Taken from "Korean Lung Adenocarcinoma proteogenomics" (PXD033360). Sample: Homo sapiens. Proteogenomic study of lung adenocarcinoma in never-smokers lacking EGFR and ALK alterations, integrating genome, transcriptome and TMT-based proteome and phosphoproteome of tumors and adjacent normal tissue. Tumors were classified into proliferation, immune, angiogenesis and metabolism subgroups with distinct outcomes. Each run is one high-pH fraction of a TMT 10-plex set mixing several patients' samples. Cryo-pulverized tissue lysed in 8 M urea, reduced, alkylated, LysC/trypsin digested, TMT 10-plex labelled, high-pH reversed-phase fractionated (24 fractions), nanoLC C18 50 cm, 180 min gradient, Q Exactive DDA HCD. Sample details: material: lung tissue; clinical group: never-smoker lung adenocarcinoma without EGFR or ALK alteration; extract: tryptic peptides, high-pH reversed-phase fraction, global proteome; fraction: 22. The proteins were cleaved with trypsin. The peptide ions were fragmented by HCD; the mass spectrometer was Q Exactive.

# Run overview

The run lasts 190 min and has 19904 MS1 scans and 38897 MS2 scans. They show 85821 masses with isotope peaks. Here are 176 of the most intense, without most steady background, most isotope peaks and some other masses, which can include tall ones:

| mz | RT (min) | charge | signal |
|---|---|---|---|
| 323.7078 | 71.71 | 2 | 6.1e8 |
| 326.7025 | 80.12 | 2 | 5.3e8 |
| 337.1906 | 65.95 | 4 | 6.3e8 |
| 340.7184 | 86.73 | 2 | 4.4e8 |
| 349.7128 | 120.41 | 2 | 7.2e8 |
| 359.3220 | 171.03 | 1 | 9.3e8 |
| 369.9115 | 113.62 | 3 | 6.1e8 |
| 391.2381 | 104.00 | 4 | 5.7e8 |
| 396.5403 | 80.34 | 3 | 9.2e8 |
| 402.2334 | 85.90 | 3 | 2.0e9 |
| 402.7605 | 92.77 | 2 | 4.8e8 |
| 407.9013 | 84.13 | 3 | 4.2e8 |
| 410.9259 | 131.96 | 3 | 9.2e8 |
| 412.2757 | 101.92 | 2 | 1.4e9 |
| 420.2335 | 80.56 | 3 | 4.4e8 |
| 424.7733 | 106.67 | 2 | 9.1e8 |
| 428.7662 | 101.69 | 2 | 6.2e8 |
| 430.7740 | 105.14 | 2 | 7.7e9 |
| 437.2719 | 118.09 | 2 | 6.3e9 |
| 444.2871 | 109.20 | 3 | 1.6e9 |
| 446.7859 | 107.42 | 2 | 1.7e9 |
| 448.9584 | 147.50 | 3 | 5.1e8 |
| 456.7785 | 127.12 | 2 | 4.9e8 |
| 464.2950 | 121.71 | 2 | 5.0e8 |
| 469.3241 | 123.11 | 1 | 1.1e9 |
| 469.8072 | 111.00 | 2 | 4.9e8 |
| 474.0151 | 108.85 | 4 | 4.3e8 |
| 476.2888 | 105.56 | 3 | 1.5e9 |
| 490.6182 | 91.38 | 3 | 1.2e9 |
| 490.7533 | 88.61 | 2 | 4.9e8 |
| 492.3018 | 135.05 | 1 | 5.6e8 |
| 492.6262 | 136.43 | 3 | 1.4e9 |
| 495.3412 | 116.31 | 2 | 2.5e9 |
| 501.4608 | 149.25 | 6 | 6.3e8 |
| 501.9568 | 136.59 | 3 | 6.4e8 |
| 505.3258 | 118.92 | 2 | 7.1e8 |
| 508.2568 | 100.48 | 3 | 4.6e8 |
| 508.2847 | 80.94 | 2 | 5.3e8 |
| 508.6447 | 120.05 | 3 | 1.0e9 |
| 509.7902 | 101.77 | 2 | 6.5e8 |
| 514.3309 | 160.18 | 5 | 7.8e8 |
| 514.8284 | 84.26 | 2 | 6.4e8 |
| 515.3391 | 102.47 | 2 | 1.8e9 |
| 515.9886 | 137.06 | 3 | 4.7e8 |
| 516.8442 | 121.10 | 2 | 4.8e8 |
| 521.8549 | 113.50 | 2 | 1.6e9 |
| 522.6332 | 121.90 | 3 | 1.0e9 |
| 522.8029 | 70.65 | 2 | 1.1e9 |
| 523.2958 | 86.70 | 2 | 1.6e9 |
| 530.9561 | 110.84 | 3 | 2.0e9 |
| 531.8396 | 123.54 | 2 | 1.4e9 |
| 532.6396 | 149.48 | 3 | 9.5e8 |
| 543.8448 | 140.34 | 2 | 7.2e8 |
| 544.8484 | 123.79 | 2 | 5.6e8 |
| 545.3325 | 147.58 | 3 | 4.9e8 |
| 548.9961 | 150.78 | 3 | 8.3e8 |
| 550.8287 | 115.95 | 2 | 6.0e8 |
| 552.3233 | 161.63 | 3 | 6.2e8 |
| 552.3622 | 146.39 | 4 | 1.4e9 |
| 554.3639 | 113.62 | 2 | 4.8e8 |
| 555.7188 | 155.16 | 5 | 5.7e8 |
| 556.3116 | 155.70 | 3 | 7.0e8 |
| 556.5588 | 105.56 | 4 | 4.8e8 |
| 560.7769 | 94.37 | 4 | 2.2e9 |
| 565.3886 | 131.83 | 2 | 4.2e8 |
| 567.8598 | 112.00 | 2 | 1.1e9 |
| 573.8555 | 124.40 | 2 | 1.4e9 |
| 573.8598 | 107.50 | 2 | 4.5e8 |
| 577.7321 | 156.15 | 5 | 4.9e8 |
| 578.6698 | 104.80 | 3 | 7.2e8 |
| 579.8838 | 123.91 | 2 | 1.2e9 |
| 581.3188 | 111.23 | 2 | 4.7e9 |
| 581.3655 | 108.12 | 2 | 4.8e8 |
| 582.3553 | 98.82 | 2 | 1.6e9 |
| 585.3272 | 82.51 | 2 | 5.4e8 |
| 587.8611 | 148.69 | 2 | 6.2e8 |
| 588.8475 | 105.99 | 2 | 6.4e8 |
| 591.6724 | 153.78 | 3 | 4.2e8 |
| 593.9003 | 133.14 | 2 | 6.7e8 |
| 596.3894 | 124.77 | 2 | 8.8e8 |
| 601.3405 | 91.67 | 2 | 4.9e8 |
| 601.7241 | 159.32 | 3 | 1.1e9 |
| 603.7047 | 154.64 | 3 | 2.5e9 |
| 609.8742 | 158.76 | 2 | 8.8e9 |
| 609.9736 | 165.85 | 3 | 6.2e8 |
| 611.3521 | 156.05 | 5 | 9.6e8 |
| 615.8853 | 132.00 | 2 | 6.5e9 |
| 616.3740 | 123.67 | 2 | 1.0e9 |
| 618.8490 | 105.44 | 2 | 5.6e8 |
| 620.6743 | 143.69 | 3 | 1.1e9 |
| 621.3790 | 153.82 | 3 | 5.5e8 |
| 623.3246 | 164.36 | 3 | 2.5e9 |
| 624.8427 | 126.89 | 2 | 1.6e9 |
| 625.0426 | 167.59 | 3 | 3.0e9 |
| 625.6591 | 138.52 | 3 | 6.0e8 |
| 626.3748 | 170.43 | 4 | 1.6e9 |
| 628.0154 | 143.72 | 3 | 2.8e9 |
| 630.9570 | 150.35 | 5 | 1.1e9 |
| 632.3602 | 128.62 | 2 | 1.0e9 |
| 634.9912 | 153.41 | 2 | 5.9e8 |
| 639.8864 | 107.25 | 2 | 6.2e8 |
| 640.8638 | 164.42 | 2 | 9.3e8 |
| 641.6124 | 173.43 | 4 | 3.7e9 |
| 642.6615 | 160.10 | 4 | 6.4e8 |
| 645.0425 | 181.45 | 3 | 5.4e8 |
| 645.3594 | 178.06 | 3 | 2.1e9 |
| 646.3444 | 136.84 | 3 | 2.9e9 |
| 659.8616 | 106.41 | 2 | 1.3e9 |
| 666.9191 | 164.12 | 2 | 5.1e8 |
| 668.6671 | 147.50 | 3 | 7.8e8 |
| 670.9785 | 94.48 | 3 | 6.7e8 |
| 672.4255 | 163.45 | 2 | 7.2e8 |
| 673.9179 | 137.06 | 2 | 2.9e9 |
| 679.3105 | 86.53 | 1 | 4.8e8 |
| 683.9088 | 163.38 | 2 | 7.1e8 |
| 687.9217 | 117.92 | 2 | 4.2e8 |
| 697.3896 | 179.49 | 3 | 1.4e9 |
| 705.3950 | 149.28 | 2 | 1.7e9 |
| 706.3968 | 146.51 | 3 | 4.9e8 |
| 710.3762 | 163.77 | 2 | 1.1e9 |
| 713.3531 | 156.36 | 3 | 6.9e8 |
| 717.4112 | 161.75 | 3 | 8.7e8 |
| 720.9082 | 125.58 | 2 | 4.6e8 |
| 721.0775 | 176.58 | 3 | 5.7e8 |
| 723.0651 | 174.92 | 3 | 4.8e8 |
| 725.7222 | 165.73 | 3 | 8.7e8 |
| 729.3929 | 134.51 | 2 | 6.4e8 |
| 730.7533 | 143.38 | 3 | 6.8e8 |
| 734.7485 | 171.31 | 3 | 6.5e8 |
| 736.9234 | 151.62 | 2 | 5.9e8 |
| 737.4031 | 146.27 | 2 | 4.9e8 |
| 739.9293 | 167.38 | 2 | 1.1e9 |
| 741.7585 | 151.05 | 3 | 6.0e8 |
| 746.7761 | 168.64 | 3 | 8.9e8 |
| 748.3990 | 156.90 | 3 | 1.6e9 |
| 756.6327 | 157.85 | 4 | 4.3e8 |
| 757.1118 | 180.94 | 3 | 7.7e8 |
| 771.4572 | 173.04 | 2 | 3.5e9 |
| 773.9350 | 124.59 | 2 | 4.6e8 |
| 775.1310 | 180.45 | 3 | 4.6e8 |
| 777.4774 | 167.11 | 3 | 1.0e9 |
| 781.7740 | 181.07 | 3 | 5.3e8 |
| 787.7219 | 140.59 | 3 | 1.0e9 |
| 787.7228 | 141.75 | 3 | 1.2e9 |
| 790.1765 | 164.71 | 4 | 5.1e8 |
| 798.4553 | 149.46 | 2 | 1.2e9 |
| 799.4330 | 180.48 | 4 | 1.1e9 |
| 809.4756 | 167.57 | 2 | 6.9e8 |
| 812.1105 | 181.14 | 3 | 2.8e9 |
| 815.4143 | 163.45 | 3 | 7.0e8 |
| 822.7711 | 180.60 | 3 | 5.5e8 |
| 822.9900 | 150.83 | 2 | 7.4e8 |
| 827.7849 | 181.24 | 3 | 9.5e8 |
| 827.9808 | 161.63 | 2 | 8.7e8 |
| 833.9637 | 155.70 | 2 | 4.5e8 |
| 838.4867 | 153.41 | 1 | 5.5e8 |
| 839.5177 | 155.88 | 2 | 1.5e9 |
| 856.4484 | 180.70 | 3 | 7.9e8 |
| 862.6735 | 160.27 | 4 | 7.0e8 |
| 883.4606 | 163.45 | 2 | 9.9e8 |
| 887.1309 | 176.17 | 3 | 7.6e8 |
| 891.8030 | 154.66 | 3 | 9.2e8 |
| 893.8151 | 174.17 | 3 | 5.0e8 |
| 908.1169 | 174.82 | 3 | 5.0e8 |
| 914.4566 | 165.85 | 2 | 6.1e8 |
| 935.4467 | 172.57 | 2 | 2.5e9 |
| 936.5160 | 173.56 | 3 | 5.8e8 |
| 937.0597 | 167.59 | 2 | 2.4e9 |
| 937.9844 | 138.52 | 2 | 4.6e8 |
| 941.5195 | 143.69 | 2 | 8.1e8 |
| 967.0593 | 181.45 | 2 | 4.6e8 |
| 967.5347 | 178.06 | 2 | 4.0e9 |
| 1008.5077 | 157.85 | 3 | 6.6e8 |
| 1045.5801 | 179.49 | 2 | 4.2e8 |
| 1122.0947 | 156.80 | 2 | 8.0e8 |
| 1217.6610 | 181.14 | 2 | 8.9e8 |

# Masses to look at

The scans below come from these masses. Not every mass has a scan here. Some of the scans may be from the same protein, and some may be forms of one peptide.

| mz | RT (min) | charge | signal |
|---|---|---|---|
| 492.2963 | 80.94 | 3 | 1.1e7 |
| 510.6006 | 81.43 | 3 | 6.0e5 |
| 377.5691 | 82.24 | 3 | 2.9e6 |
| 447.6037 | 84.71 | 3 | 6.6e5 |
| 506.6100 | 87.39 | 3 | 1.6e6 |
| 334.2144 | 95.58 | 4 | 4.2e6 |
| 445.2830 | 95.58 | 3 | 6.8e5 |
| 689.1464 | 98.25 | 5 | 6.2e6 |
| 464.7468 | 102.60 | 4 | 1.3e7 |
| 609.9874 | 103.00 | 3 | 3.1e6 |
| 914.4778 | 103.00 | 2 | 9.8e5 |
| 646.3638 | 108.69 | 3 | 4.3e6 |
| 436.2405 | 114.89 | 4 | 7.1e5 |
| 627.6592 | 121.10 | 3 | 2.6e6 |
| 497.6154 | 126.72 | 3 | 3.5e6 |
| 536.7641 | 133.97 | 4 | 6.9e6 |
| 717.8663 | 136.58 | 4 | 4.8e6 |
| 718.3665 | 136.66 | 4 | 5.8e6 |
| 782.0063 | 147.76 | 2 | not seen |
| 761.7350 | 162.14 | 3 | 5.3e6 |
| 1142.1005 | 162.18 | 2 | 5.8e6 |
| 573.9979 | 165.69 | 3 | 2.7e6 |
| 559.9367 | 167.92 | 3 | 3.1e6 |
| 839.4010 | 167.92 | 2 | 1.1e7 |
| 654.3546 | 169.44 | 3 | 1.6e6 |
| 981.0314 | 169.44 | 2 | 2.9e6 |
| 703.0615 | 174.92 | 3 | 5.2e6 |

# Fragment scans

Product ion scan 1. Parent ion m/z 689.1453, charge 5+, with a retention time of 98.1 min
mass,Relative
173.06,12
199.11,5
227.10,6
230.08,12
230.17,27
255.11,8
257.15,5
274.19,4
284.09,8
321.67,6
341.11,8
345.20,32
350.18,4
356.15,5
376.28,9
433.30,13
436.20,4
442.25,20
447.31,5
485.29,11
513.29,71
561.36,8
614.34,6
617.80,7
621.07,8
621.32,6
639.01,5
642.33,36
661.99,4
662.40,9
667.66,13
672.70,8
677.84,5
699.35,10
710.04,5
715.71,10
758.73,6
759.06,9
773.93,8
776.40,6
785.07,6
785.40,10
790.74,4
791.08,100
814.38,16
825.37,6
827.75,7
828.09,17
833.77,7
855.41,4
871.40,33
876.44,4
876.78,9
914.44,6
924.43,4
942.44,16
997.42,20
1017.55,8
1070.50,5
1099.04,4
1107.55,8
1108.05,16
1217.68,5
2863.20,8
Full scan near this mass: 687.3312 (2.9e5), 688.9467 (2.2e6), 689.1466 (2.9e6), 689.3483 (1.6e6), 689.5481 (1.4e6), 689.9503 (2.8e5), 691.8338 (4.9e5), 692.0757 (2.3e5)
Fragment ions: 376.28 y1+ +K(+229.16), 433.30 y2+ +G, 561.36 y3+ +Q, 662.40 y4+ +T, 1017.55 y7+ +PEE, 773.93 y10++ +GDK(+229.16), 639.01 y13+++ +PRD, 672.70 y14+++ +T, 715.71 y15+++ +E, 758.73 y16+++ +E, 791.08 y17+++ +P, 833.77 y18+++ +Q, 876.44 y20+++ +GA, 345.20 b1+ +(+229.16)-D, 442.25 b2+ +P, 513.29 b3+ +A, 642.33 b4+ +E, 699.35 b5+ +G, 814.38 b6+ +D, 871.40 b7+ +G, 942.44 b8+ +A, 1070.50 b9+ +Q, 924.43 b8-H2O+, 485.29 a3+, 614.34 a4+, 914.44 a8+, 173.06 int(GD), 199.11 int(TP), 227.10 int(PE), 230.08 int(GDG), 356.15 int(PEE), 230.17 whole tag, 759.06 y16+++ 13C, 876.78 y20+++ 13C
What it could be:
* (+229.16)-DPAEGDGAQPEETPRDGDK(+229.16)PEETQGK(+229.16) with an M+1 precursor 0.99
From: Neutral alpha-glucosidase AB (GANAB, Q14697)

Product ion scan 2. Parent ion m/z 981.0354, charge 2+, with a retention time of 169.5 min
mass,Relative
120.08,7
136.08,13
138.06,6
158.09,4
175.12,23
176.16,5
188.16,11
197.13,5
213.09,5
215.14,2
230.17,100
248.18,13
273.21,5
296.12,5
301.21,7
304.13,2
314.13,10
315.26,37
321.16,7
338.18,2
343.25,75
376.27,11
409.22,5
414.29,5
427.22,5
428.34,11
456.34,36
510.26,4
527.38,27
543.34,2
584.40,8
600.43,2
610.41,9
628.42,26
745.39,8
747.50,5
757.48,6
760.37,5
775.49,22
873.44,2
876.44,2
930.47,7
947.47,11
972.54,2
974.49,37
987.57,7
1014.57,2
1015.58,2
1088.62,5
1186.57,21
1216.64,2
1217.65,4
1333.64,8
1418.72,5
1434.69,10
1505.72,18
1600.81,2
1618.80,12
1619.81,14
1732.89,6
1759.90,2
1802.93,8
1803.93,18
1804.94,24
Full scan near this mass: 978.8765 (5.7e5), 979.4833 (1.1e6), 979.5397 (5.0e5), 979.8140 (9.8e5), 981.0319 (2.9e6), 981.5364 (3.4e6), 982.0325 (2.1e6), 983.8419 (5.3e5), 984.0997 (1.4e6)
Fragment ions: 175.12 y1+ +R, 338.18 y2+ +Y, 409.22 y3+ +A, 760.37 y6+ +TYS, 873.44 y7+ +L, 974.49 y8+ +T, 1186.57 y10+ +PD, 1333.64 y11+ +F, 1434.69 y12+ +T, 1505.72 y13+ +A, 1618.80 y14+ +I, 343.25 b1+ +(+229.16)-L, 456.34 b2+ +I, 527.38 b3+ +A, 628.42 b4+ +T, 775.49 b5+ +F, 987.57 b7+ +PD, 1088.62 b8+ +T, 158.09 y1-NH3+, 321.16 y2-NH3+, 1600.81 y14-H2O+, 610.41 b4-H2O+, 757.48 b5-H2O+, 315.26 a1+, 428.34 a2+, 600.43 a4+, 747.50 a5+, 197.13 int(TL-H2O), 213.09 int(PD), 215.14 int(TL), 296.12 int(PDT-H2O), 314.13 int(PDT), 427.22 int(PDTL), 120.08 imm. F, 136.08 imm. Y, 230.17 whole tag, 1619.81 y14+ 13C
What it could be:
* (+229.16)-LIATFPDTLTYSAYR 0.99
From: Integrin alpha-6 (ITGA6, P23229)

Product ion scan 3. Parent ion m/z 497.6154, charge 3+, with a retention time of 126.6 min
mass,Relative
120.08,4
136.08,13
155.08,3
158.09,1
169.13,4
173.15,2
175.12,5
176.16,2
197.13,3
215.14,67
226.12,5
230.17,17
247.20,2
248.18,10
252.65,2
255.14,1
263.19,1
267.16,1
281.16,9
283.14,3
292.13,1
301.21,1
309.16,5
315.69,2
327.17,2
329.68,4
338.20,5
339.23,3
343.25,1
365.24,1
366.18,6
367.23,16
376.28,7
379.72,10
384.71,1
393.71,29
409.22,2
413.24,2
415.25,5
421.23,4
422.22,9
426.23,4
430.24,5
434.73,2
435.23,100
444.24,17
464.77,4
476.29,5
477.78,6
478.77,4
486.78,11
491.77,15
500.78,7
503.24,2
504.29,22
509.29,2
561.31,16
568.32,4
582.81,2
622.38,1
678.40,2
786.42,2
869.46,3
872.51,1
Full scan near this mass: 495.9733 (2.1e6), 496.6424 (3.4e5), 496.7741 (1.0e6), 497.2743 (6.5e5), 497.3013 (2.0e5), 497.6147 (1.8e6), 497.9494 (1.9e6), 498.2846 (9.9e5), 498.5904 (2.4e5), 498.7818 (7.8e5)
Fragment ions: 215.14 y2+ +PV, 367.23 b1+ +(+229.16)-H, 504.29 b2+ +H, 252.65 b2++, 561.31 b3+ +G, 281.16 b3++, 329.68 b4++ +P, 786.42 b5+ +Q, 393.71 b5++, 444.24 b6++ +T, 500.78 b7++ +L, 197.13 y2-H2O+, 384.71 b5-H2O++, 869.46 b6-H2O+, 435.23 b6-H2O++, 491.77 b7-H2O++, 339.23 a1+, 476.29 a2+, 155.08 int(GP), 226.12 int(PQ), 283.14 int(GPQ), 309.16 int(PQT-H2O), 327.17 int(PQT), 136.08 imm. Y, 230.17 whole tag
What it could be:
* (+229.16)-HHGPQTLYLPV 0.99
From: Neutral alpha-glucosidase AB (GANAB, Q14697)

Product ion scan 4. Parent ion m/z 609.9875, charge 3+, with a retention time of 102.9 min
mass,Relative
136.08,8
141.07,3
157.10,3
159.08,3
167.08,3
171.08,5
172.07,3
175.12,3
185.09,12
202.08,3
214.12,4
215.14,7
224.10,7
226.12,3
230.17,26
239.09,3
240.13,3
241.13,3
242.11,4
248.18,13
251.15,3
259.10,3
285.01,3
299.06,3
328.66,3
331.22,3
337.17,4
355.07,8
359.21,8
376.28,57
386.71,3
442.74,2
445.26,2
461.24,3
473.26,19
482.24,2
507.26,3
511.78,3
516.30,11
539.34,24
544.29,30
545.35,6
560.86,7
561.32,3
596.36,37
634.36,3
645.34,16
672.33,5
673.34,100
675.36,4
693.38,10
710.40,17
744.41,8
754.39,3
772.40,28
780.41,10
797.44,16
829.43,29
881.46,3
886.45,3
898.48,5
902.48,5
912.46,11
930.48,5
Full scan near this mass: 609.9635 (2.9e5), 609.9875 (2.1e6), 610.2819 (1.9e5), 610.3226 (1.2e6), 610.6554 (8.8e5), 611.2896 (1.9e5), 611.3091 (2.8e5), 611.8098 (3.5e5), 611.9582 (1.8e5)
Fragment ions: 376.28 y1+ +K(+229.16), 539.34 y2+ +Y, 596.36 y3+ +G, 710.40 y4+ +N, 797.44 y5+ +S, 898.48 y6+ +T, 359.21 b1+ +(+229.16)-E, 473.26 b2+ +N, 544.29 b3+ +A, 673.34 b4+ +E, 772.40 b5+ +V, 829.43 b6+ +G, 930.48 b7+ +T, 693.38 y4-NH3+, 780.41 y5-NH3+, 881.46 y6-NH3+, 754.39 b5-H2O+, 912.46 b7-H2O+, 331.22 a1+, 445.26 a2+, 516.30 a3+, 645.34 a4+, 744.41 a5+, 902.48 a7+, 141.07 int(GT-H2O), 157.10 int(VG), 159.08 int(GT), 172.07 int(NG), 202.08 int(SN), 259.10 int(SNG), 136.08 imm. Y, 230.17 whole tag
What it could be:
* (+229.16)-ENAEVGTTSNGYK(+229.16) 0.99
From: Desmocollin-2 (DSC2, Q02487)

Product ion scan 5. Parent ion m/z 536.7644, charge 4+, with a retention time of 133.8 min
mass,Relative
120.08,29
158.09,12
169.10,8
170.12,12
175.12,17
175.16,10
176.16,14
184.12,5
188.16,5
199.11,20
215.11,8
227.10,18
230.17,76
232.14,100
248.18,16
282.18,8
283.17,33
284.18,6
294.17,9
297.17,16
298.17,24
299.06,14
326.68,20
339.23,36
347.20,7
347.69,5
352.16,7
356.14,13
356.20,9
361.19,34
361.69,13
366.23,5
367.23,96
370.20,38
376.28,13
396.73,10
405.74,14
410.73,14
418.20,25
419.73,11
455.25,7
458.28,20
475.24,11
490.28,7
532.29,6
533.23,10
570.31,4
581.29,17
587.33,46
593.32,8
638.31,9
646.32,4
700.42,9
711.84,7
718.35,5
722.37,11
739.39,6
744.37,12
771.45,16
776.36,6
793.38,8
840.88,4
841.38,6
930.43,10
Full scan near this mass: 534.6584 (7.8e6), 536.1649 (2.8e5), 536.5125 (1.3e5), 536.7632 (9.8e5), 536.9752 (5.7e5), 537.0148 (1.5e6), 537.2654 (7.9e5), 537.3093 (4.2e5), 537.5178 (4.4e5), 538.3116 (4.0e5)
Fragment ions: 175.12 y1+ +R, 232.14 y2+ +G, 418.20 y4+ +AD, 533.23 y5+ +D, 646.32 y6+ +L, 793.38 y7+ +F, 475.24 y8++ +R, 581.29 y10++ +PD, 638.31 y11++ +N, 711.84 y12++ +F, 776.36 y13++ +E, 840.88 y14++ +E, 367.23 b1+ +(+229.16)-H, 184.12 b1++, 593.32 b3+ +PE, 297.17 b3++, 722.37 b4+ +E, 361.69 b4++, 158.09 y1-NH3+, 215.11 y2-NH3+, 339.23 a1+, 199.11 int(PE-CO), 227.10 int(PE), 356.14 int(PEE), 532.29 int(DRFL), 744.37 int(PDRFLD), 120.08 imm. F, 230.17 whole tag, 841.38 y14++ 13C
What it could be:
* (+229.16)-HPEEFNPDRFLDADGR 0.99
From: Cytochrome P450 2S1 (CYP2S1, Q96SQ9)

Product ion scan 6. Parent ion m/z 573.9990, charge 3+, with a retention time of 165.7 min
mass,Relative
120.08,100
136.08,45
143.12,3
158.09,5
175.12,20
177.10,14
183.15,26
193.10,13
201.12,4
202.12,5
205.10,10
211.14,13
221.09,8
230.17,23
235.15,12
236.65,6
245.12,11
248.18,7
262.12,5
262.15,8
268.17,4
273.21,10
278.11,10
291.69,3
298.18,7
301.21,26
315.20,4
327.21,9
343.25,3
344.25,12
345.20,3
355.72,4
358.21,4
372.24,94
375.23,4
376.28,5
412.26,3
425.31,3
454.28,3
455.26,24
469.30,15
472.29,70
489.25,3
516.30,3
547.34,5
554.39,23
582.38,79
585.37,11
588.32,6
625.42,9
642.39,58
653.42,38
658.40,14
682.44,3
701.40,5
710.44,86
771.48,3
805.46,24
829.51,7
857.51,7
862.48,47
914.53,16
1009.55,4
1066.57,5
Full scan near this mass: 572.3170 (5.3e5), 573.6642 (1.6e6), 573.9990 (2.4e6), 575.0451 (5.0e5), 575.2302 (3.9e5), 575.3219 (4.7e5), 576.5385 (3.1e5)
Fragment ions: 175.12 y1+ +R, 262.15 y2+ +S, 375.23 y3+ +I, 472.29 y4+ +P, 236.65 y4++, 585.37 y5+ +L, 642.39 y6+ +G, 805.46 y7+ +Y, 862.48 y8+ +G, 1009.55 y9+ +F, 1066.57 y10+ +G, 301.21 b1+ +(+229.16)-A, 372.24 b2+ +A, 469.30 b3+ +P, 582.38 b4+ +L, 653.42 b5+ +A, 710.44 b6+ +G, 857.51 b7+ +F, 914.53 b8+ +G, 158.09 y1-NH3+, 245.12 y2-NH3+, 358.21 y3-NH3+, 454.28 y4-H2O+, 455.26 y4-NH3+, 273.21 a1+, 344.25 a2+, 554.39 a4+, 625.42 a5+, 682.44 a6+, 829.51 a7+, 177.10 int(GF-CO), 183.15 int(PL-CO), 193.10 int(GY-CO), 201.12 int(IS), 205.10 int(GF), 211.14 int(PL), 221.09 int(GY), 262.12 int(GFG), 268.17 int(GLP), 278.11 int(GYG), 298.18 int(PIS), 120.08 imm. F, 136.08 imm. Y, 230.17 whole tag
What it could be:
* (+229.16)-AAPLAGFGYGLPISR with an M+1 precursor 0.90

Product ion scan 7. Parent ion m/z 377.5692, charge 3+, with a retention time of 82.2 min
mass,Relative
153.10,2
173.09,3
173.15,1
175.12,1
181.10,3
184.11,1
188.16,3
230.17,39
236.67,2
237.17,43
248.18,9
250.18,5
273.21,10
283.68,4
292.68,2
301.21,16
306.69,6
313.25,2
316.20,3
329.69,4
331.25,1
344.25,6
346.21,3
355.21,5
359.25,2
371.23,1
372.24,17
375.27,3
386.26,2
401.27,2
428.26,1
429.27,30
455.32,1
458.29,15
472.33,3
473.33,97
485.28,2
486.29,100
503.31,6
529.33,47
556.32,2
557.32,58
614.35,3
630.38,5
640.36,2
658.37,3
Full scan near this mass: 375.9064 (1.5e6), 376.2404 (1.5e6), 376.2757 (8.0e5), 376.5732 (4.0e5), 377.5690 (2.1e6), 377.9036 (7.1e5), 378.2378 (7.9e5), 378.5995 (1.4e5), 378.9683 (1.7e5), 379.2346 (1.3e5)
Fragment ions: 473.33 y2+ +PK(+229.16), 237.17 y2++, 301.21 b1+ +(+229.16)-A, 372.24 b2+ +A, 429.27 b3+ +G, 486.29 b4+ +G, 557.32 b5+ +A, 658.37 b6+ +T, 359.25 y1-NH3+, 455.32 y2-H2O+, 371.23 y6-H2O++, 640.36 b6-H2O+, 273.21 a1+, 344.25 a2+, 401.27 a3+, 458.29 a4+, 529.33 a5+, 630.38 a6+, 173.09 int(AT), 230.17 whole tag
What it could be:
* (+229.16)-AAGGATPK(+229.16) 0.98
From: Histone H1.2 (H1-2, P16403)

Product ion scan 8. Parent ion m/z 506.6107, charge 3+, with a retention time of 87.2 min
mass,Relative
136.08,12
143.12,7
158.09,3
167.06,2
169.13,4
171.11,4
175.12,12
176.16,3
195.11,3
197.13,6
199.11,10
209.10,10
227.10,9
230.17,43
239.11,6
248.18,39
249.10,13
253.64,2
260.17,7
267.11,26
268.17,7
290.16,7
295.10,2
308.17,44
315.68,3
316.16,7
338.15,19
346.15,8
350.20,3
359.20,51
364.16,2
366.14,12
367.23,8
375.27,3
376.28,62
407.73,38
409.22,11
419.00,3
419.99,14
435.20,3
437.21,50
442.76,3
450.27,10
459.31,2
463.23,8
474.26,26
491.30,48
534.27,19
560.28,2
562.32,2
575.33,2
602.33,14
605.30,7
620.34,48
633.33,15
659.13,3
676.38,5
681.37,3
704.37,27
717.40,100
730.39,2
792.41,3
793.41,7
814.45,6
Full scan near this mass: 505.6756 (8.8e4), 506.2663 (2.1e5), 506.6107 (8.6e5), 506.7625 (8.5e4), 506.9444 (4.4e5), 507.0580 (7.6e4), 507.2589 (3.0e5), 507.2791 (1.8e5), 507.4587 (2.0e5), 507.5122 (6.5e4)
Fragment ions: 376.28 y1+ +K(+229.16), 491.30 y2+ +D, 620.34 y3+ +E, 717.40 y4+ +P, 359.20 y4++, 814.45 y5+ +P, 407.73 y5++, 171.11 b2+ +VA, 308.17 b3+ +H, 437.21 b4+ +E, 534.27 b5+ +P, 633.33 b6+ +V, 704.37 b7+ +A, 602.33 y3-H2O+, 350.20 y4-H2O++, 290.16 b3-H2O+, 143.12 a2+, 409.22 a4+, 676.38 a7+, 169.13 int(PV-CO), 195.11 int(PP), 197.13 int(PV), 199.11 int(EP-CO), 209.10 int(AH), 227.10 int(EP), 239.11 int(HE-CO), 249.10 int(HE-H2O), 267.11 int(HE), 268.17 int(PVA), 338.15 int(AHE), 346.15 int(HEP-H2O), 364.16 int(HEP), 435.20 int(AHEP), 463.23 int(HEPV), 230.17 whole tag
What it could be:
* VAHEPVAPPEDK(+229.16) 0.99
From: Phosphatidate cytidylyltransferase 2 (CDS2, O95674)

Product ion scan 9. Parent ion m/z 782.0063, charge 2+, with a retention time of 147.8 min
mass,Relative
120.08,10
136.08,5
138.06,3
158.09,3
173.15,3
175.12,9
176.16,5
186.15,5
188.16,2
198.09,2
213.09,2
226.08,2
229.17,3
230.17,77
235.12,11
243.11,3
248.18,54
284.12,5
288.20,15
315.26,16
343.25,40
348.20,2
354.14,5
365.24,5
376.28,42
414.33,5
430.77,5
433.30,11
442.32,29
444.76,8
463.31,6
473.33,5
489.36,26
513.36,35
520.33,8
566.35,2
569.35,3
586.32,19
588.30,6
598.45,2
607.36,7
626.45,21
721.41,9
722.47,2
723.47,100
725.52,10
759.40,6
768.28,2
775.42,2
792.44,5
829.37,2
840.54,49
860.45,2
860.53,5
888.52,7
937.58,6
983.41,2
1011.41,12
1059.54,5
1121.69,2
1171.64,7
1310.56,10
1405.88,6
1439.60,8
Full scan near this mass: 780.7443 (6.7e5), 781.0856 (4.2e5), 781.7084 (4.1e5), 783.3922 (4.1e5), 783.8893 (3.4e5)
Fragment ions: 376.28 y1+ +K(+229.16), 489.36 y2+ +I, 723.47 y4+ +PH, 1121.69 y8+, 343.25 b1+ +(+229.16)-L, 442.32 b2+ +V, 513.36 b3+ +A, 626.45 b4+ +I, 725.52 b5+ +V, 840.54 b6+ +D, 315.26 a1+, 414.33 a2+, 598.45 a4+, 213.09 int(DP), 235.12 int(PH), 348.20 int(PHI), 230.17 whole tag
What it could be:
* (+229.16)-LVAIVDPHIK(+229.16) 0.99
From: Neutral alpha-glucosidase AB (GANAB, Q14697)

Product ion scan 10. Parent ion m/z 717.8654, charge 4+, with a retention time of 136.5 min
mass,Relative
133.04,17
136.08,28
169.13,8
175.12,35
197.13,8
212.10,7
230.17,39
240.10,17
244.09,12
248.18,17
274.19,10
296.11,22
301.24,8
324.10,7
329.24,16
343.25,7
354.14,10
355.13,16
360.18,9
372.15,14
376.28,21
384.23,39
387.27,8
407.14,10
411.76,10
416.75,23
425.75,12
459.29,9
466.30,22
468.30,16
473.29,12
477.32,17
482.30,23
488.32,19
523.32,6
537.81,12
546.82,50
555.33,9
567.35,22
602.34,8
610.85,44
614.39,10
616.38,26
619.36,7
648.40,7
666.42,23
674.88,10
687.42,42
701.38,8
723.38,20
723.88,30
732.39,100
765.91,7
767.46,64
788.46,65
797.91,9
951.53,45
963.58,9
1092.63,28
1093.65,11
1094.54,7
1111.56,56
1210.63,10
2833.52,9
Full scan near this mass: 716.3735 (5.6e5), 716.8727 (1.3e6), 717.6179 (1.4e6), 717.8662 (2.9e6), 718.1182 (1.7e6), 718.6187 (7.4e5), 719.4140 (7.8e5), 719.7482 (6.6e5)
Fragment ions: 175.12 y1+ +R, 274.19 y2+ +V, 387.27 y3+ +L, 488.32 y4+ +T, 616.38 y5+ +Q, 687.42 y6+ +A, 788.46 y7+ +T, 951.53 y8+ +Y, 1111.56 y9+ +C(+57.02), 1210.63 y10+ +V, 329.24 b1+ +(+229.16)-V, 466.30 b2+ +H, 567.35 b3+ +T, 666.42 b4+ +V, 1094.54 y9-NH3+, 648.40 b4-H2O+, 963.58 b7-CH4SO+, 1092.63 b8-CH4SO+, 301.24 a1+, 372.15 int(QQD), 133.04 imm. C(cam), 136.08 imm. Y, 230.17 whole tag
What it could be:
* (+229.16)-VHTVM(+15.99)TLEQQDMVC(+57.02)YTAQTLVR 0.60
* (+229.16)-VHTVMTLEQQDM(+15.99)VC(+57.02)YTAQTLVR 0.25
From: Interleukin enhancer-binding factor 2 (ILF2, Q12905)

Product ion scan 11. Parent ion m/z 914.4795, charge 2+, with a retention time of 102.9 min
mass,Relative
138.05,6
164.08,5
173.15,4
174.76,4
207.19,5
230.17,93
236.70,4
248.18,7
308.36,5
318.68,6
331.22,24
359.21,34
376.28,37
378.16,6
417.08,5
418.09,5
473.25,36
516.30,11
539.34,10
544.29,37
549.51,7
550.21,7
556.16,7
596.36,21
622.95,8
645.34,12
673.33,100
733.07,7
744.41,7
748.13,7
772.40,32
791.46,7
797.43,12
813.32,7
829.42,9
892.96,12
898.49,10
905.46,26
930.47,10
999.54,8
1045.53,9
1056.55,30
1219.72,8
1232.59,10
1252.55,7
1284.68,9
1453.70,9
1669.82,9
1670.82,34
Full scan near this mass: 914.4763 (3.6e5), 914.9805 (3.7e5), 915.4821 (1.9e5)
Same neutral mass as scan 4, in a different charge state and at about the same time. The peaks in common include scan 4's b5+, b6+, b7+, y1+, y2+, y3+, y5+ and y6+.
Fragment ions: 376.28 y1+ +K(+229.16), 539.34 y2+ +Y, 596.36 y3+ +G, 797.43 y5+ +SN, 898.49 y6+ +T, 999.54 y7+ +T, 1056.55 y8+ +G, 1284.68 y10+ +EV, 359.21 b1+ +(+229.16)-E, 473.25 b2+ +N, 544.29 b3+ +A, 673.33 b4+ +E, 772.40 b5+ +V, 829.42 b6+ +G, 930.47 b7+ +T, 1232.59 b10+ +TSN, 331.22 a1+, 516.30 a3+, 645.34 a4+, 744.41 a5+, 905.46 p-H2O++, 230.17 whole tag
What it could be:
* (+229.16)-ENAEVGTTSNGYK(+229.16) 0.99
From: Desmocollin-2 (DSC2, Q02487)

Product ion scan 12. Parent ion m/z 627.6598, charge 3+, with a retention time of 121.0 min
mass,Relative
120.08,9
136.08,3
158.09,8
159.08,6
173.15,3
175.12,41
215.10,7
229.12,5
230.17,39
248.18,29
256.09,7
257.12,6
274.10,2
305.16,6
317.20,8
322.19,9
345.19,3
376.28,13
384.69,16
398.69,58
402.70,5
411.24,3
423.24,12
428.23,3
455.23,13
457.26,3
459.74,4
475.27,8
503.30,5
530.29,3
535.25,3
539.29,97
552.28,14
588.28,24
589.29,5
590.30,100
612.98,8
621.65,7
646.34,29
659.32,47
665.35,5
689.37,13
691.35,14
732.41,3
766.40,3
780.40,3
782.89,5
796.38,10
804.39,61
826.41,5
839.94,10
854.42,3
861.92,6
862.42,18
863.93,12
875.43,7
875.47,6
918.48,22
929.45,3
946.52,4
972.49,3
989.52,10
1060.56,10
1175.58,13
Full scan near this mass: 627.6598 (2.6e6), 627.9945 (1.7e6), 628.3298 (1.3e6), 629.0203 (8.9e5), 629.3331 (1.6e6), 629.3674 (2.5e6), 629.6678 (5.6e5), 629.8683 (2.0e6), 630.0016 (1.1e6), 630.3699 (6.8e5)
Fragment ions: 175.12 y1+ +R, 322.19 y2+ +F, 423.24 y3+ +T, 552.28 y4+ +E, 411.24 y6++ +LR, 539.29 y9++ +AAN, 646.34 y11++ +VD, 782.89 y14++ +GTD, 317.20 b1+ +(+229.16)-S, 475.27 b3+ +GT, 590.30 b4+ +D, 689.37 b5+ +V, 804.39 b6+ +D, 875.43 b7+ +A, 665.35 b11++, 780.40 b13++ +ET, 158.09 y1-NH3+, 305.16 y2-NH3+, 535.25 y4-NH3+, 691.35 y5-NH3+, 918.48 y7-NH3+, 459.74 y7-NH3++, 989.52 y8-NH3+, 1060.56 y9-NH3+, 530.29 y9-H2O++, 1175.58 y10-NH3+, 457.26 b3-H2O+, 621.65 p-H2O+++, 159.08 int(GT), 215.10 int(DV), 256.09 int(GTD-H2O), 257.12 int(AAN), 274.10 int(GTD), 120.08 imm. F, 230.17 whole tag
What it could be:
* (+229.16)-SGTDVDAANLRETFR 0.99
From: Caspase-3 (CASP3, P42574)

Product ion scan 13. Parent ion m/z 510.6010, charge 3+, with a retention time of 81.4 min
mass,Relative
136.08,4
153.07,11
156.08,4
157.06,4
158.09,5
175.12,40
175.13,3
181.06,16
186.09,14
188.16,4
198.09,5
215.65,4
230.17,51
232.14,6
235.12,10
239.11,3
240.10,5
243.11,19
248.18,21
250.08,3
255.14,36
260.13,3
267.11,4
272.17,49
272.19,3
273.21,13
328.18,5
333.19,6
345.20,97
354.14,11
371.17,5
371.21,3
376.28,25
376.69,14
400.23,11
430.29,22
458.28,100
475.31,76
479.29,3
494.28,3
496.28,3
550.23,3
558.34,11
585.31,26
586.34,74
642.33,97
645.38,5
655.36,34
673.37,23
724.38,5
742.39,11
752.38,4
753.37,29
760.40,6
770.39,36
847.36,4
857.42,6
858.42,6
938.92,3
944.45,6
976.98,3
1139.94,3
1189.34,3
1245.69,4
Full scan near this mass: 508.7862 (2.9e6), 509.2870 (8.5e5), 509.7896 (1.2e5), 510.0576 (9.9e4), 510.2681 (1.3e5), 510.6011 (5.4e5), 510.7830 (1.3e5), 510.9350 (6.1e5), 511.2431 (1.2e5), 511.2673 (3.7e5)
Fragment ions: 175.12 y1+ +R, 272.17 y2+ +P, 400.23 y3+ +Q, 585.31 y5+ +GQ, 642.33 y6+ +G, 770.39 y7+ +Q, 857.42 y8+ +S, 944.45 y9+ +S, 345.20 b1+ +(+229.16)-D, 458.28 b2+ +L, 586.34 b3+ +Q, 673.37 b4+ +S, 760.40 b5+ +S, 158.09 y1-NH3+, 255.14 y2-NH3+, 753.37 y7-NH3+, 655.36 b4-H2O+, 742.39 b5-H2O+, 430.29 a2+, 558.34 a3+, 645.38 a4+, 186.09 int(QG), 243.11 int(QGG), 371.17 int(QGGQ), 230.17 whole tag, 858.42 y8+ 13C
What it could be:
* (+229.16)-DLQSSQGGQQPR 0.99
From: E3 ubiquitin-protein ligase SH3RF1 (SH3RF1, Q7Z6J0)

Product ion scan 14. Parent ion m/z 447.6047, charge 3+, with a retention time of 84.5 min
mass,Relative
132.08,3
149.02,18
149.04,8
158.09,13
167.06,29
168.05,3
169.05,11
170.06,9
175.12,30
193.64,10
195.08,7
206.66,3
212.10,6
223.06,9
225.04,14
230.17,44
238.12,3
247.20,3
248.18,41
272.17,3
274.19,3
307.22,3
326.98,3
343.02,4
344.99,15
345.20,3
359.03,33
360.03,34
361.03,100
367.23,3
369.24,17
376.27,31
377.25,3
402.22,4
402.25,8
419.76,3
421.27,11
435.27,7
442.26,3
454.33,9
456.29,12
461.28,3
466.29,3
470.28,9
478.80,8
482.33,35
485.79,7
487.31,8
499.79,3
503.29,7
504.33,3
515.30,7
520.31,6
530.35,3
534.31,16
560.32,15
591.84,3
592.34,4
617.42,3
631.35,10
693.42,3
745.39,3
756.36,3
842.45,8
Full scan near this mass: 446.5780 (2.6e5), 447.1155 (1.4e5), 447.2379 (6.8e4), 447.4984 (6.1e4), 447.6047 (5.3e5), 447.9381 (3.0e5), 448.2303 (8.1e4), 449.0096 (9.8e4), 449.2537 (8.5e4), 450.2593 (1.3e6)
Fragment ions: 175.12 y1+ +R, 274.19 y2+ +V, 402.25 y3+ +Q, 503.29 y4+ +T, 560.32 y5+ +G, 631.35 y6+ +A, 745.39 y7+ +N, 842.45 y8+ +P, 193.64 b1++ +(+229.16)-R, 419.76 b6++, 470.28 b7++ +T, 534.31 b8++ +Q, 158.09 y1-NH3+, 482.33 b2-NH3+, 693.42 b4-NH3+, 461.28 b7-H2O++, 230.17 whole tag
What it could be:
* (+229.16)-RLPNAGTQVR 0.99
From: Integrin alpha-6 (ITGA6, P23229)

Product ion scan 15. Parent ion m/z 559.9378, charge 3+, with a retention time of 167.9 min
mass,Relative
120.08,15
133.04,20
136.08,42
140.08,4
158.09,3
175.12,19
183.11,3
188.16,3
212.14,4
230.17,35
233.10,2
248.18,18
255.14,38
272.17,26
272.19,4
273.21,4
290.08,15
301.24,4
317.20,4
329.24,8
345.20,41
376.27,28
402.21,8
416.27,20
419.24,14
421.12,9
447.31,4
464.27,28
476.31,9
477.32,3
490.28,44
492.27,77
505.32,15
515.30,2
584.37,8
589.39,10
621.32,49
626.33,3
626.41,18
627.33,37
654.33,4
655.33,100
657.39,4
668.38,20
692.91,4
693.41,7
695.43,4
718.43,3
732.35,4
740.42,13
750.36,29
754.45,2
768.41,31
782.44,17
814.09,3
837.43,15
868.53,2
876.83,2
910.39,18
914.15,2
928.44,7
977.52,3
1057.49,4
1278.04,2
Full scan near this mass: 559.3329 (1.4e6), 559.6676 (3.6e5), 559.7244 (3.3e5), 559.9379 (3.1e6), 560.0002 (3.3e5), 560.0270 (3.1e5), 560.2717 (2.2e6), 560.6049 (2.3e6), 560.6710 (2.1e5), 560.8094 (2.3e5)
Fragment ions: 175.12 y1+ +R, 272.17 y2+ +P, 419.24 y3+ +F, 490.28 y4+ +A, 621.32 y5+ +M, 750.36 y6+ +E, 910.39 y7+ +C(+57.02), 345.20 b1+ +(+229.16)-D, 492.27 b2+ +F, 655.33 b3+ +Y, 768.41 b4+ +L, 928.44 b5+ +C(+57.02), 1057.49 b6+ +E, 158.09 y1-NH3+, 255.14 y2-NH3+, 402.21 y3-NH3+, 732.35 y6-H2O+, 317.20 a1+, 464.27 a2+, 627.33 a3+, 740.42 a4+, 290.08 int(C(+57.02)E), 421.12 int(C(+57.02)EM), 120.08 imm. F, 133.04 imm. C(cam), 136.08 imm. Y, 230.17 whole tag
What it could be:
* (+229.16)-DFYLC(+57.02)EMAFPR 0.99
From: Interleukin enhancer-binding factor 2 (ILF2, Q12905)

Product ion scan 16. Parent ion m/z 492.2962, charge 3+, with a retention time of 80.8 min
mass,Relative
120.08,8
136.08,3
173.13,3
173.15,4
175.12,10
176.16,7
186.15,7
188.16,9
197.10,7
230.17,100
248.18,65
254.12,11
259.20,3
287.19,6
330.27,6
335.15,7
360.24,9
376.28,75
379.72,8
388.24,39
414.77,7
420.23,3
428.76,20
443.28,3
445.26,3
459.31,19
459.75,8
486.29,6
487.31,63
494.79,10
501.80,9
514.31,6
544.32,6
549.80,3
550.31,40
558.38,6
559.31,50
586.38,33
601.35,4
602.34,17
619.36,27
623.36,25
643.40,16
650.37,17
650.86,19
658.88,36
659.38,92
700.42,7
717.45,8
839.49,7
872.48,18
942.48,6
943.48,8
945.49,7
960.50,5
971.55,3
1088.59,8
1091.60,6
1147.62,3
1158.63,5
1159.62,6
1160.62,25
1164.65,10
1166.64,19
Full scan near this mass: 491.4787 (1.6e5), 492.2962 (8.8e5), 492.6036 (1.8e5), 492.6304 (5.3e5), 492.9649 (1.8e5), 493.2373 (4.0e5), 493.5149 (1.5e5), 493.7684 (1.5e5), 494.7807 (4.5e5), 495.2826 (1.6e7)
Fragment ions: 376.28 y1+ +K(+229.16), 619.36 y3+ +QD, 445.26 y6++ +GGR, 494.79 y7++ +V, 544.32 y8++ +V, 287.19 b1+ +(+229.16)-G, 388.24 b2+ +T, 487.31 b3+ +V, 586.38 b4+ +V, 643.40 b5+ +G, 700.42 b6+ +G, 428.76 b7++ +R, 550.31 b9++ +QD, 601.35 y3-H2O+, 602.34 y3-NH3+, 379.72 y4-NH3++, 872.48 y6-NH3+, 971.55 y7-NH3+, 839.49 b7-NH3+, 259.20 a1+, 360.24 a2+, 459.31 a3+, 558.38 a4+, 486.29 p-H2O+++, 230.17 whole tag
What it could be:
* (+229.16)-GTVVGGRQDK(+229.16) 0.99
From: E3 UFM1-protein ligase 1 (UFL1, O94874)

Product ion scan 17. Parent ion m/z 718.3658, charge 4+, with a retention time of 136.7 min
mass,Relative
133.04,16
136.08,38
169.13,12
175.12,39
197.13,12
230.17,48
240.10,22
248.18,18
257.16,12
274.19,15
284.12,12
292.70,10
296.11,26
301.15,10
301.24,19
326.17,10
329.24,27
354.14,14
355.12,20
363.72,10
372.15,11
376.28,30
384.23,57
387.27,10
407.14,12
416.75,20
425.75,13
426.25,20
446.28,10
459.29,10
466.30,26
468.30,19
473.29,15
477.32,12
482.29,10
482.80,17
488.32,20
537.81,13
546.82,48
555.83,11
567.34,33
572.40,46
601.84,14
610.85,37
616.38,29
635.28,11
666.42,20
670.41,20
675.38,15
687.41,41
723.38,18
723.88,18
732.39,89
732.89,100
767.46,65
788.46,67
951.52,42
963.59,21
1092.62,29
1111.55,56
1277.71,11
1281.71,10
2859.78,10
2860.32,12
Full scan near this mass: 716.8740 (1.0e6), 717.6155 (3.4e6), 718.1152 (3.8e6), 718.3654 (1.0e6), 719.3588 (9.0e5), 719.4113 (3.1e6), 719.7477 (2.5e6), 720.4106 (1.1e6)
Fragment ions: 175.12 y1+ +R, 274.19 y2+ +V, 387.27 y3+ +L, 488.32 y4+ +T, 616.38 y5+ +Q, 687.41 y6+ +A, 788.46 y7+ +T, 951.52 y8+ +Y, 1111.55 y9+ +C(+57.02), 329.24 b1+ +(+229.16)-V, 466.30 b2+ +H, 567.34 b3+ +T, 666.42 b4+ +V, 257.16 y2-NH3+, 963.59 b7-CH4SO+, 1092.62 b8-CH4SO+, 301.24 a1+, 301.15 int(TAQ), 372.15 int(QQD), 133.04 imm. C(cam), 136.08 imm. Y, 230.17 whole tag
What it could be:
* (+229.16)-VHTVM(+15.99)TLEQQDMVC(+57.02)YTAQTLVR with an M+2 precursor 0.55
* (+229.16)-VHTVMTLEQQDM(+15.99)VC(+57.02)YTAQTLVR with an M+2 precursor 0.35
From: Interleukin enhancer-binding factor 2 (ILF2, Q12905)

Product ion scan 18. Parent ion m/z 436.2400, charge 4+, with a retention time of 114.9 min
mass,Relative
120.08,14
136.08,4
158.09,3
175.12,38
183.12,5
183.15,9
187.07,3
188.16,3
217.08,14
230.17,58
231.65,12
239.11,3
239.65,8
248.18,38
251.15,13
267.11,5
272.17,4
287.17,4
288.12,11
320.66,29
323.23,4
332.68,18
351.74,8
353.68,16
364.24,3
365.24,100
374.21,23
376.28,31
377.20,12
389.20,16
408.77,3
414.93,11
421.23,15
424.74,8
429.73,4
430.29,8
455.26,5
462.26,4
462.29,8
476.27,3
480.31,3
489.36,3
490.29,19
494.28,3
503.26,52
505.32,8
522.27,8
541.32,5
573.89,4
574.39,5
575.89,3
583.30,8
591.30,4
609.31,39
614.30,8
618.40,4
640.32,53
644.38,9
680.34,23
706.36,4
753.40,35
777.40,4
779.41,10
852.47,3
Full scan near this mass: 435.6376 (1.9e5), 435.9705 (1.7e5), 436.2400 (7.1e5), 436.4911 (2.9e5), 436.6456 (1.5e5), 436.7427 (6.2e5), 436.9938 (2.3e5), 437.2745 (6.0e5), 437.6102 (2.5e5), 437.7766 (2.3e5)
Fragment ions: 175.12 y1+ +R, 374.21 y3+ +AQ, 503.26 y4+ +E, 640.32 y5+ +H, 320.66 y5++, 753.40 y6+ +L, 377.20 y6++, 852.47 y7+ +V, 462.26 y8++ +A, 158.09 y1-NH3+, 288.12 int(TDA), 136.08 imm. Y, 230.17 whole tag
What it could be:
* (+229.16)-LPYTDAVLHEAQR 0.99
From: Cytochrome P450 2S1 (CYP2S1, Q96SQ9)

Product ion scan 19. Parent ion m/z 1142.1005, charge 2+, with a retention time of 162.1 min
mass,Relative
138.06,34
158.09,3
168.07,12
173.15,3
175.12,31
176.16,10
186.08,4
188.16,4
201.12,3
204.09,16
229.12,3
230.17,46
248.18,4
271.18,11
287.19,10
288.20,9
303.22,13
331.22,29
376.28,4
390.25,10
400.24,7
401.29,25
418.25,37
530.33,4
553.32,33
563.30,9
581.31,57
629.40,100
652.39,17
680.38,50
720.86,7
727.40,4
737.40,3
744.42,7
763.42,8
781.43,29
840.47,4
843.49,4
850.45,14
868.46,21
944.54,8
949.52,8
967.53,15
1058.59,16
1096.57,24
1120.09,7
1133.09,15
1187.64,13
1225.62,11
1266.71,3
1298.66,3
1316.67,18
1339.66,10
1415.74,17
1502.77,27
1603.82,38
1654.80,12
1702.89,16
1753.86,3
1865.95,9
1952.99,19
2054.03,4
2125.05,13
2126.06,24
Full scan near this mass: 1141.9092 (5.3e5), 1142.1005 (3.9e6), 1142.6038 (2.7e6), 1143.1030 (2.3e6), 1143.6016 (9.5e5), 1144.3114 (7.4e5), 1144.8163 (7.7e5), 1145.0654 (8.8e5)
Fragment ions: 175.12 y1+ +R, 288.20 y2+ +L, 401.29 y3+ +I, 530.33 y4+ +E, 629.40 y5+ +V, 744.42 y6+ +D, 843.49 y7+ +V, 944.54 y8+ +T, 1058.59 y9+ +N, 1187.64 y10+ +E, 1316.67 y11+ +E, 1415.74 y12+ +V, 1502.77 y13+ +S, 1603.82 y14+ +T, 1702.89 y15+ +V, 1865.95 y16+ +Y, 1952.99 y17+ +S, 331.22 b1+ +(+229.16)-T, 418.25 b2+ +S, 581.31 b3+ +Y, 680.38 b4+ +V, 781.43 b5+ +T, 868.46 b6+ +S, 967.53 b7+ +V, 1096.57 b8+ +E, 1225.62 b9+ +E, 1339.66 b10+ +N, 1654.80 b13+ +TVD, 1753.86 b14+ +V, 158.09 y1-NH3+, 271.18 y2-NH3+, 727.40 y6-NH3+, 1298.66 y11-H2O+, 400.24 b2-H2O+, 563.30 b3-H2O+, 763.42 b5-H2O+, 850.45 b6-H2O+, 949.52 b7-H2O+, 303.22 a1+, 390.25 a2+, 553.32 a3+, 652.39 a4+, 840.47 a6+, 1133.09 p-H2O++, 201.12 int(VT), 229.12 int(VE), 230.17 whole tag
What it could be:
* (+229.16)-TSYVTSVEENTVDVEILR 0.99
From: Desmocollin-2 (DSC2, Q02487)

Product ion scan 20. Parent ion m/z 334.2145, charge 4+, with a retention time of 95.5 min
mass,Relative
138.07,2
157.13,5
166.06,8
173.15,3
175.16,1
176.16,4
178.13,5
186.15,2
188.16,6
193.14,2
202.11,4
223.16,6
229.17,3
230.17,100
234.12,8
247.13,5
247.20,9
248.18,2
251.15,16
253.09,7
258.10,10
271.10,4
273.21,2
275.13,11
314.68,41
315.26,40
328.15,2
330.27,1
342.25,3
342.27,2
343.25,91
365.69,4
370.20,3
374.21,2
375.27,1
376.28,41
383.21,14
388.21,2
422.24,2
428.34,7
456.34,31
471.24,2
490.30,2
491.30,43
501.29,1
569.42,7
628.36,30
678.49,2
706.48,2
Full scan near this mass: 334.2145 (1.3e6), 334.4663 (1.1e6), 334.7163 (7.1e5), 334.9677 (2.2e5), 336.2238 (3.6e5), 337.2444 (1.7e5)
Fragment ions: 376.28 y1+ +K(+229.16), 491.30 y2+ +D, 628.36 y3+ +H, 314.68 y3++, 383.21 y4++ +H, 343.25 b1+ +(+229.16)-L, 456.34 b2+ +L, 569.42 b3+ +L, 706.48 b4+ +H, 374.21 y4-H2O++, 315.26 a1+, 428.34 a2+, 678.49 a4+, 223.16 int(LH-CO), 247.13 int(HH-CO), 251.15 int(LH), 253.09 int(HD), 275.13 int(HH), 388.21 int(LHH), 230.17 whole tag
What it could be:
* (+229.16)-LLLHHDK(+229.16) 0.99
From: Ras GTPase-activating protein 2 (RASA2, Q15283)

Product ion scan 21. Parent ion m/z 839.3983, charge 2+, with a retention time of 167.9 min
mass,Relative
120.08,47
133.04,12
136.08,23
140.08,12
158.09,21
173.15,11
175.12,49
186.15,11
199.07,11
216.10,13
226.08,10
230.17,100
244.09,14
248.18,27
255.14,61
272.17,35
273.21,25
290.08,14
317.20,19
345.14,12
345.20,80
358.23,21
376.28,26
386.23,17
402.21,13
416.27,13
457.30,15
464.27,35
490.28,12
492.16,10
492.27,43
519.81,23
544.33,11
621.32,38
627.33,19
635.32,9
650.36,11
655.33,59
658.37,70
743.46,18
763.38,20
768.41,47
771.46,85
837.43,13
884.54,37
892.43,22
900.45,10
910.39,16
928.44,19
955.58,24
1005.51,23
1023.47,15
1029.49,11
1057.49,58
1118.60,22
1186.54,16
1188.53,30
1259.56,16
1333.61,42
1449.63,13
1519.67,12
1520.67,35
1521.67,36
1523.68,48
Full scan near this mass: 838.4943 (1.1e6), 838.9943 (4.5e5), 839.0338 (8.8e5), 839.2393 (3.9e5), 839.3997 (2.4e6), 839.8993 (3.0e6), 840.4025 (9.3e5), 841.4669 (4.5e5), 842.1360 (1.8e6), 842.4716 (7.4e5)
Same neutral mass as scan 15, at another charge and at about the same time. Recurring here: scan 15's b4+, b5+, b6+, y1+, y2+, y4+, y5+ and y7+.
Fragment ions: 175.12 y1+ +R, 272.17 y2+ +P, 490.28 y4+ +AF, 621.32 y5+ +M, 910.39 y7+ +C(+57.02)E, 1023.47 y8+ +L, 1186.54 y9+ +Y, 1333.61 y10+ +F, 345.20 b1+ +(+229.16)-D, 492.27 b2+ +F, 655.33 b3+ +Y, 768.41 b4+ +L, 928.44 b5+ +C(+57.02), 1057.49 b6+ +E, 1188.53 b7+ +M, 1259.56 b8+ +A, 158.09 y1-NH3+, 255.14 y2-NH3+, 402.21 y3-NH3+, 317.20 a1+, 464.27 a2+, 627.33 a3+, 900.45 a5+, 1029.49 a6+, 290.08 int(C(+57.02)E), 492.16 int(C(+57.02)EMA), 120.08 imm. F, 133.04 imm. C(cam), 136.08 imm. Y, 230.17 whole tag
What it could be:
* (+229.16)-DFYLC(+57.02)EMAFPR 0.99
From: Interleukin enhancer-binding factor 2 (ILF2, Q12905)

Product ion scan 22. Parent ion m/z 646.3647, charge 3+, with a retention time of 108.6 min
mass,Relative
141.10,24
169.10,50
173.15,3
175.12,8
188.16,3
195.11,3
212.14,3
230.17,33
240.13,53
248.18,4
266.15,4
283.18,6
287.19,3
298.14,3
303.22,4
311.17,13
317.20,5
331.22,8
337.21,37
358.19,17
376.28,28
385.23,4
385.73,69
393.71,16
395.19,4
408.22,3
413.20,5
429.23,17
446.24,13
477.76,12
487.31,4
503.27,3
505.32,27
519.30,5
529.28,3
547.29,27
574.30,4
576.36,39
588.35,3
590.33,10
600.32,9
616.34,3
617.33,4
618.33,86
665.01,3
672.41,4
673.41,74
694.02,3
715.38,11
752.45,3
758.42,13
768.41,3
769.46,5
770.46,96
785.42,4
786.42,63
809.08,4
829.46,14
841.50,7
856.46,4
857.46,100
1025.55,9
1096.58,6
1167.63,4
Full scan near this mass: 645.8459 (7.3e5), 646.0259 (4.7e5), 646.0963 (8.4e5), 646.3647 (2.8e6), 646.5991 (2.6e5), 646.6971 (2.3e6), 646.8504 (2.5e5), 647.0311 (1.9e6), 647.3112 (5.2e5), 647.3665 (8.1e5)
Fragment ions: 376.28 y1+ +K(+229.16), 505.32 y2+ +E, 576.36 y3+ +A, 673.41 y4+ +P, 337.21 y4++, 770.46 y5+ +P, 385.73 y5++, 841.50 y6+ +A, 317.20 b1+ +(+229.16)-S, 446.24 b2+ +E, 547.29 b3+ +T, 618.33 b4+ +A, 715.38 b5+ +P, 786.42 b6+ +A, 857.46 b7+ +A, 1025.55 b9+ +PA, 1096.58 b10+ +A, 1167.63 b11+ +A, 487.31 y2-H2O+, 752.45 y5-H2O+, 529.28 b3-H2O+, 600.32 b4-H2O+, 768.41 b6-H2O+, 519.30 a3+, 590.33 a4+, 758.42 a6+, 829.46 a7+, 141.10 int(AP-CO), 169.10 int(AP), 195.11 int(PP), 240.13 int(APA), 266.15 int(APP), 298.14 int(PAE), 311.17 int(APAA), 395.19 int(PPAE), 408.22 int(PAAPA), 230.17 whole tag
What it could be:
* (+229.16)-SETAPAAPAAAPPAEK(+229.16) 0.99
From: Histone H1.2 (H1-2, P16403)

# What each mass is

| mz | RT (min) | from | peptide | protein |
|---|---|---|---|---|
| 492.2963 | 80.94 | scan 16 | (+229.16)-GTVVGGRQDK(+229.16) | UFL1 |
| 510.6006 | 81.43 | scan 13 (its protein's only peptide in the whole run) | (+229.16)-DLQSSQGGQQPR | SH3RF1 (rests on one peptide) |
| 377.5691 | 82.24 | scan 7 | (+229.16)-AAGGATPK(+229.16) | H1-2 |
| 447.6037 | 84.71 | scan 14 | (+229.16)-RLPNAGTQVR | ITGA6 |
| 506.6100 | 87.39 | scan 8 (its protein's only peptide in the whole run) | VAHEPVAPPEDK(+229.16) | CDS2 (rests on one peptide) |
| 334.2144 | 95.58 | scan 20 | (+229.16)-LLLHHDK(+229.16) | RASA2 |
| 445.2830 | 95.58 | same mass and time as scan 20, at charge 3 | (+229.16)-LLLHHDK(+229.16) | RASA2 |
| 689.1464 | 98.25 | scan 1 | (+229.16)-DPAEGDGAQPEETPRDGDK(+229.16)PEETQGK(+229.16) with an M+1 precursor | GANAB |
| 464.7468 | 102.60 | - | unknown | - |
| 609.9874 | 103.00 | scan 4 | (+229.16)-ENAEVGTTSNGYK(+229.16) | DSC2 |
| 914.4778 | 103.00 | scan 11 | (+229.16)-ENAEVGTTSNGYK(+229.16) | DSC2 |
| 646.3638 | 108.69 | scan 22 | (+229.16)-SETAPAAPAAAPPAEK(+229.16) | H1-2 |
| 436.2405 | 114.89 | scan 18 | (+229.16)-LPYTDAVLHEAQR | CYP2S1 |
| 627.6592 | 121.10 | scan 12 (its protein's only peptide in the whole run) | (+229.16)-SGTDVDAANLRETFR | CASP3 (rests on one peptide) |
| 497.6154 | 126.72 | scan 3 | (+229.16)-HHGPQTLYLPV | GANAB |
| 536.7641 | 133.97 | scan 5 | (+229.16)-HPEEFNPDRFLDADGR | CYP2S1 |
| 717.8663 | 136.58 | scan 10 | (+229.16)-VHTVM(+15.99)TLEQQDMVC(+57.02)YTAQTLVR (site uncertain) | ILF2 |
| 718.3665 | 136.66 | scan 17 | (+229.16)-VHTVM(+15.99)TLEQQDMVC(+57.02)YTAQTLVR with an M+2 precursor (site uncertain) | ILF2 |
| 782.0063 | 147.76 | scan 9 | (+229.16)-LVAIVDPHIK(+229.16) | GANAB |
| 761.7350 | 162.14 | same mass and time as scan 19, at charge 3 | (+229.16)-TSYVTSVEENTVDVEILR | DSC2 |
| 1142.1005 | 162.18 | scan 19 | (+229.16)-TSYVTSVEENTVDVEILR | DSC2 |
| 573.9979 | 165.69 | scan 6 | (+229.16)-AAPLAGFGYGLPISR with an M+1 precursor | - |
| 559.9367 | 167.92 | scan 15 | (+229.16)-DFYLC(+57.02)EMAFPR | ILF2 |
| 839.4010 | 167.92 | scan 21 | (+229.16)-DFYLC(+57.02)EMAFPR | ILF2 |
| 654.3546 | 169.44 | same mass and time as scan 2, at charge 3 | (+229.16)-LIATFPDTLTYSAYR | ITGA6 |
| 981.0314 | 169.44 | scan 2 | (+229.16)-LIATFPDTLTYSAYR | ITGA6 |
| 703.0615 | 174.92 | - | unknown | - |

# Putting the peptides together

- Scans 1, 3 and 9: 3 peptides of Neutral alpha-glucosidase AB (GANAB, Q14697). These scans cover residues 192-217, 463-472 and 785-795 of its 944 residues.
- Scans 2 and 14: 2 peptides of Integrin alpha-6 (ITGA6, P23229). These scans cover residues 739-753 and 1028-1037 of its 1130 residues.
- Scans 4, 11 and 19: 2 peptides of Desmocollin-2 (DSC2, Q02487). These scans cover residues 358-375 and 482-494 of its 901 residues.
- Scans 5 and 18: 2 peptides of Cytochrome P450 2S1 (CYP2S1, Q96SQ9). These scans cover residues 350-362 and 408-423 of its 504 residues.
- Scans 7 and 22: 2 peptides of Histone H1.2 (H1-2, P16403). These scans cover residues 2-17 and 141-148 of its 213 residues.
- Scans 10, 15, 17 and 21: 2 peptides of Interleukin enhancer-binding factor 2 (ILF2, Q12905). These scans cover residues 33-43 and 298-319 of its 390 residues.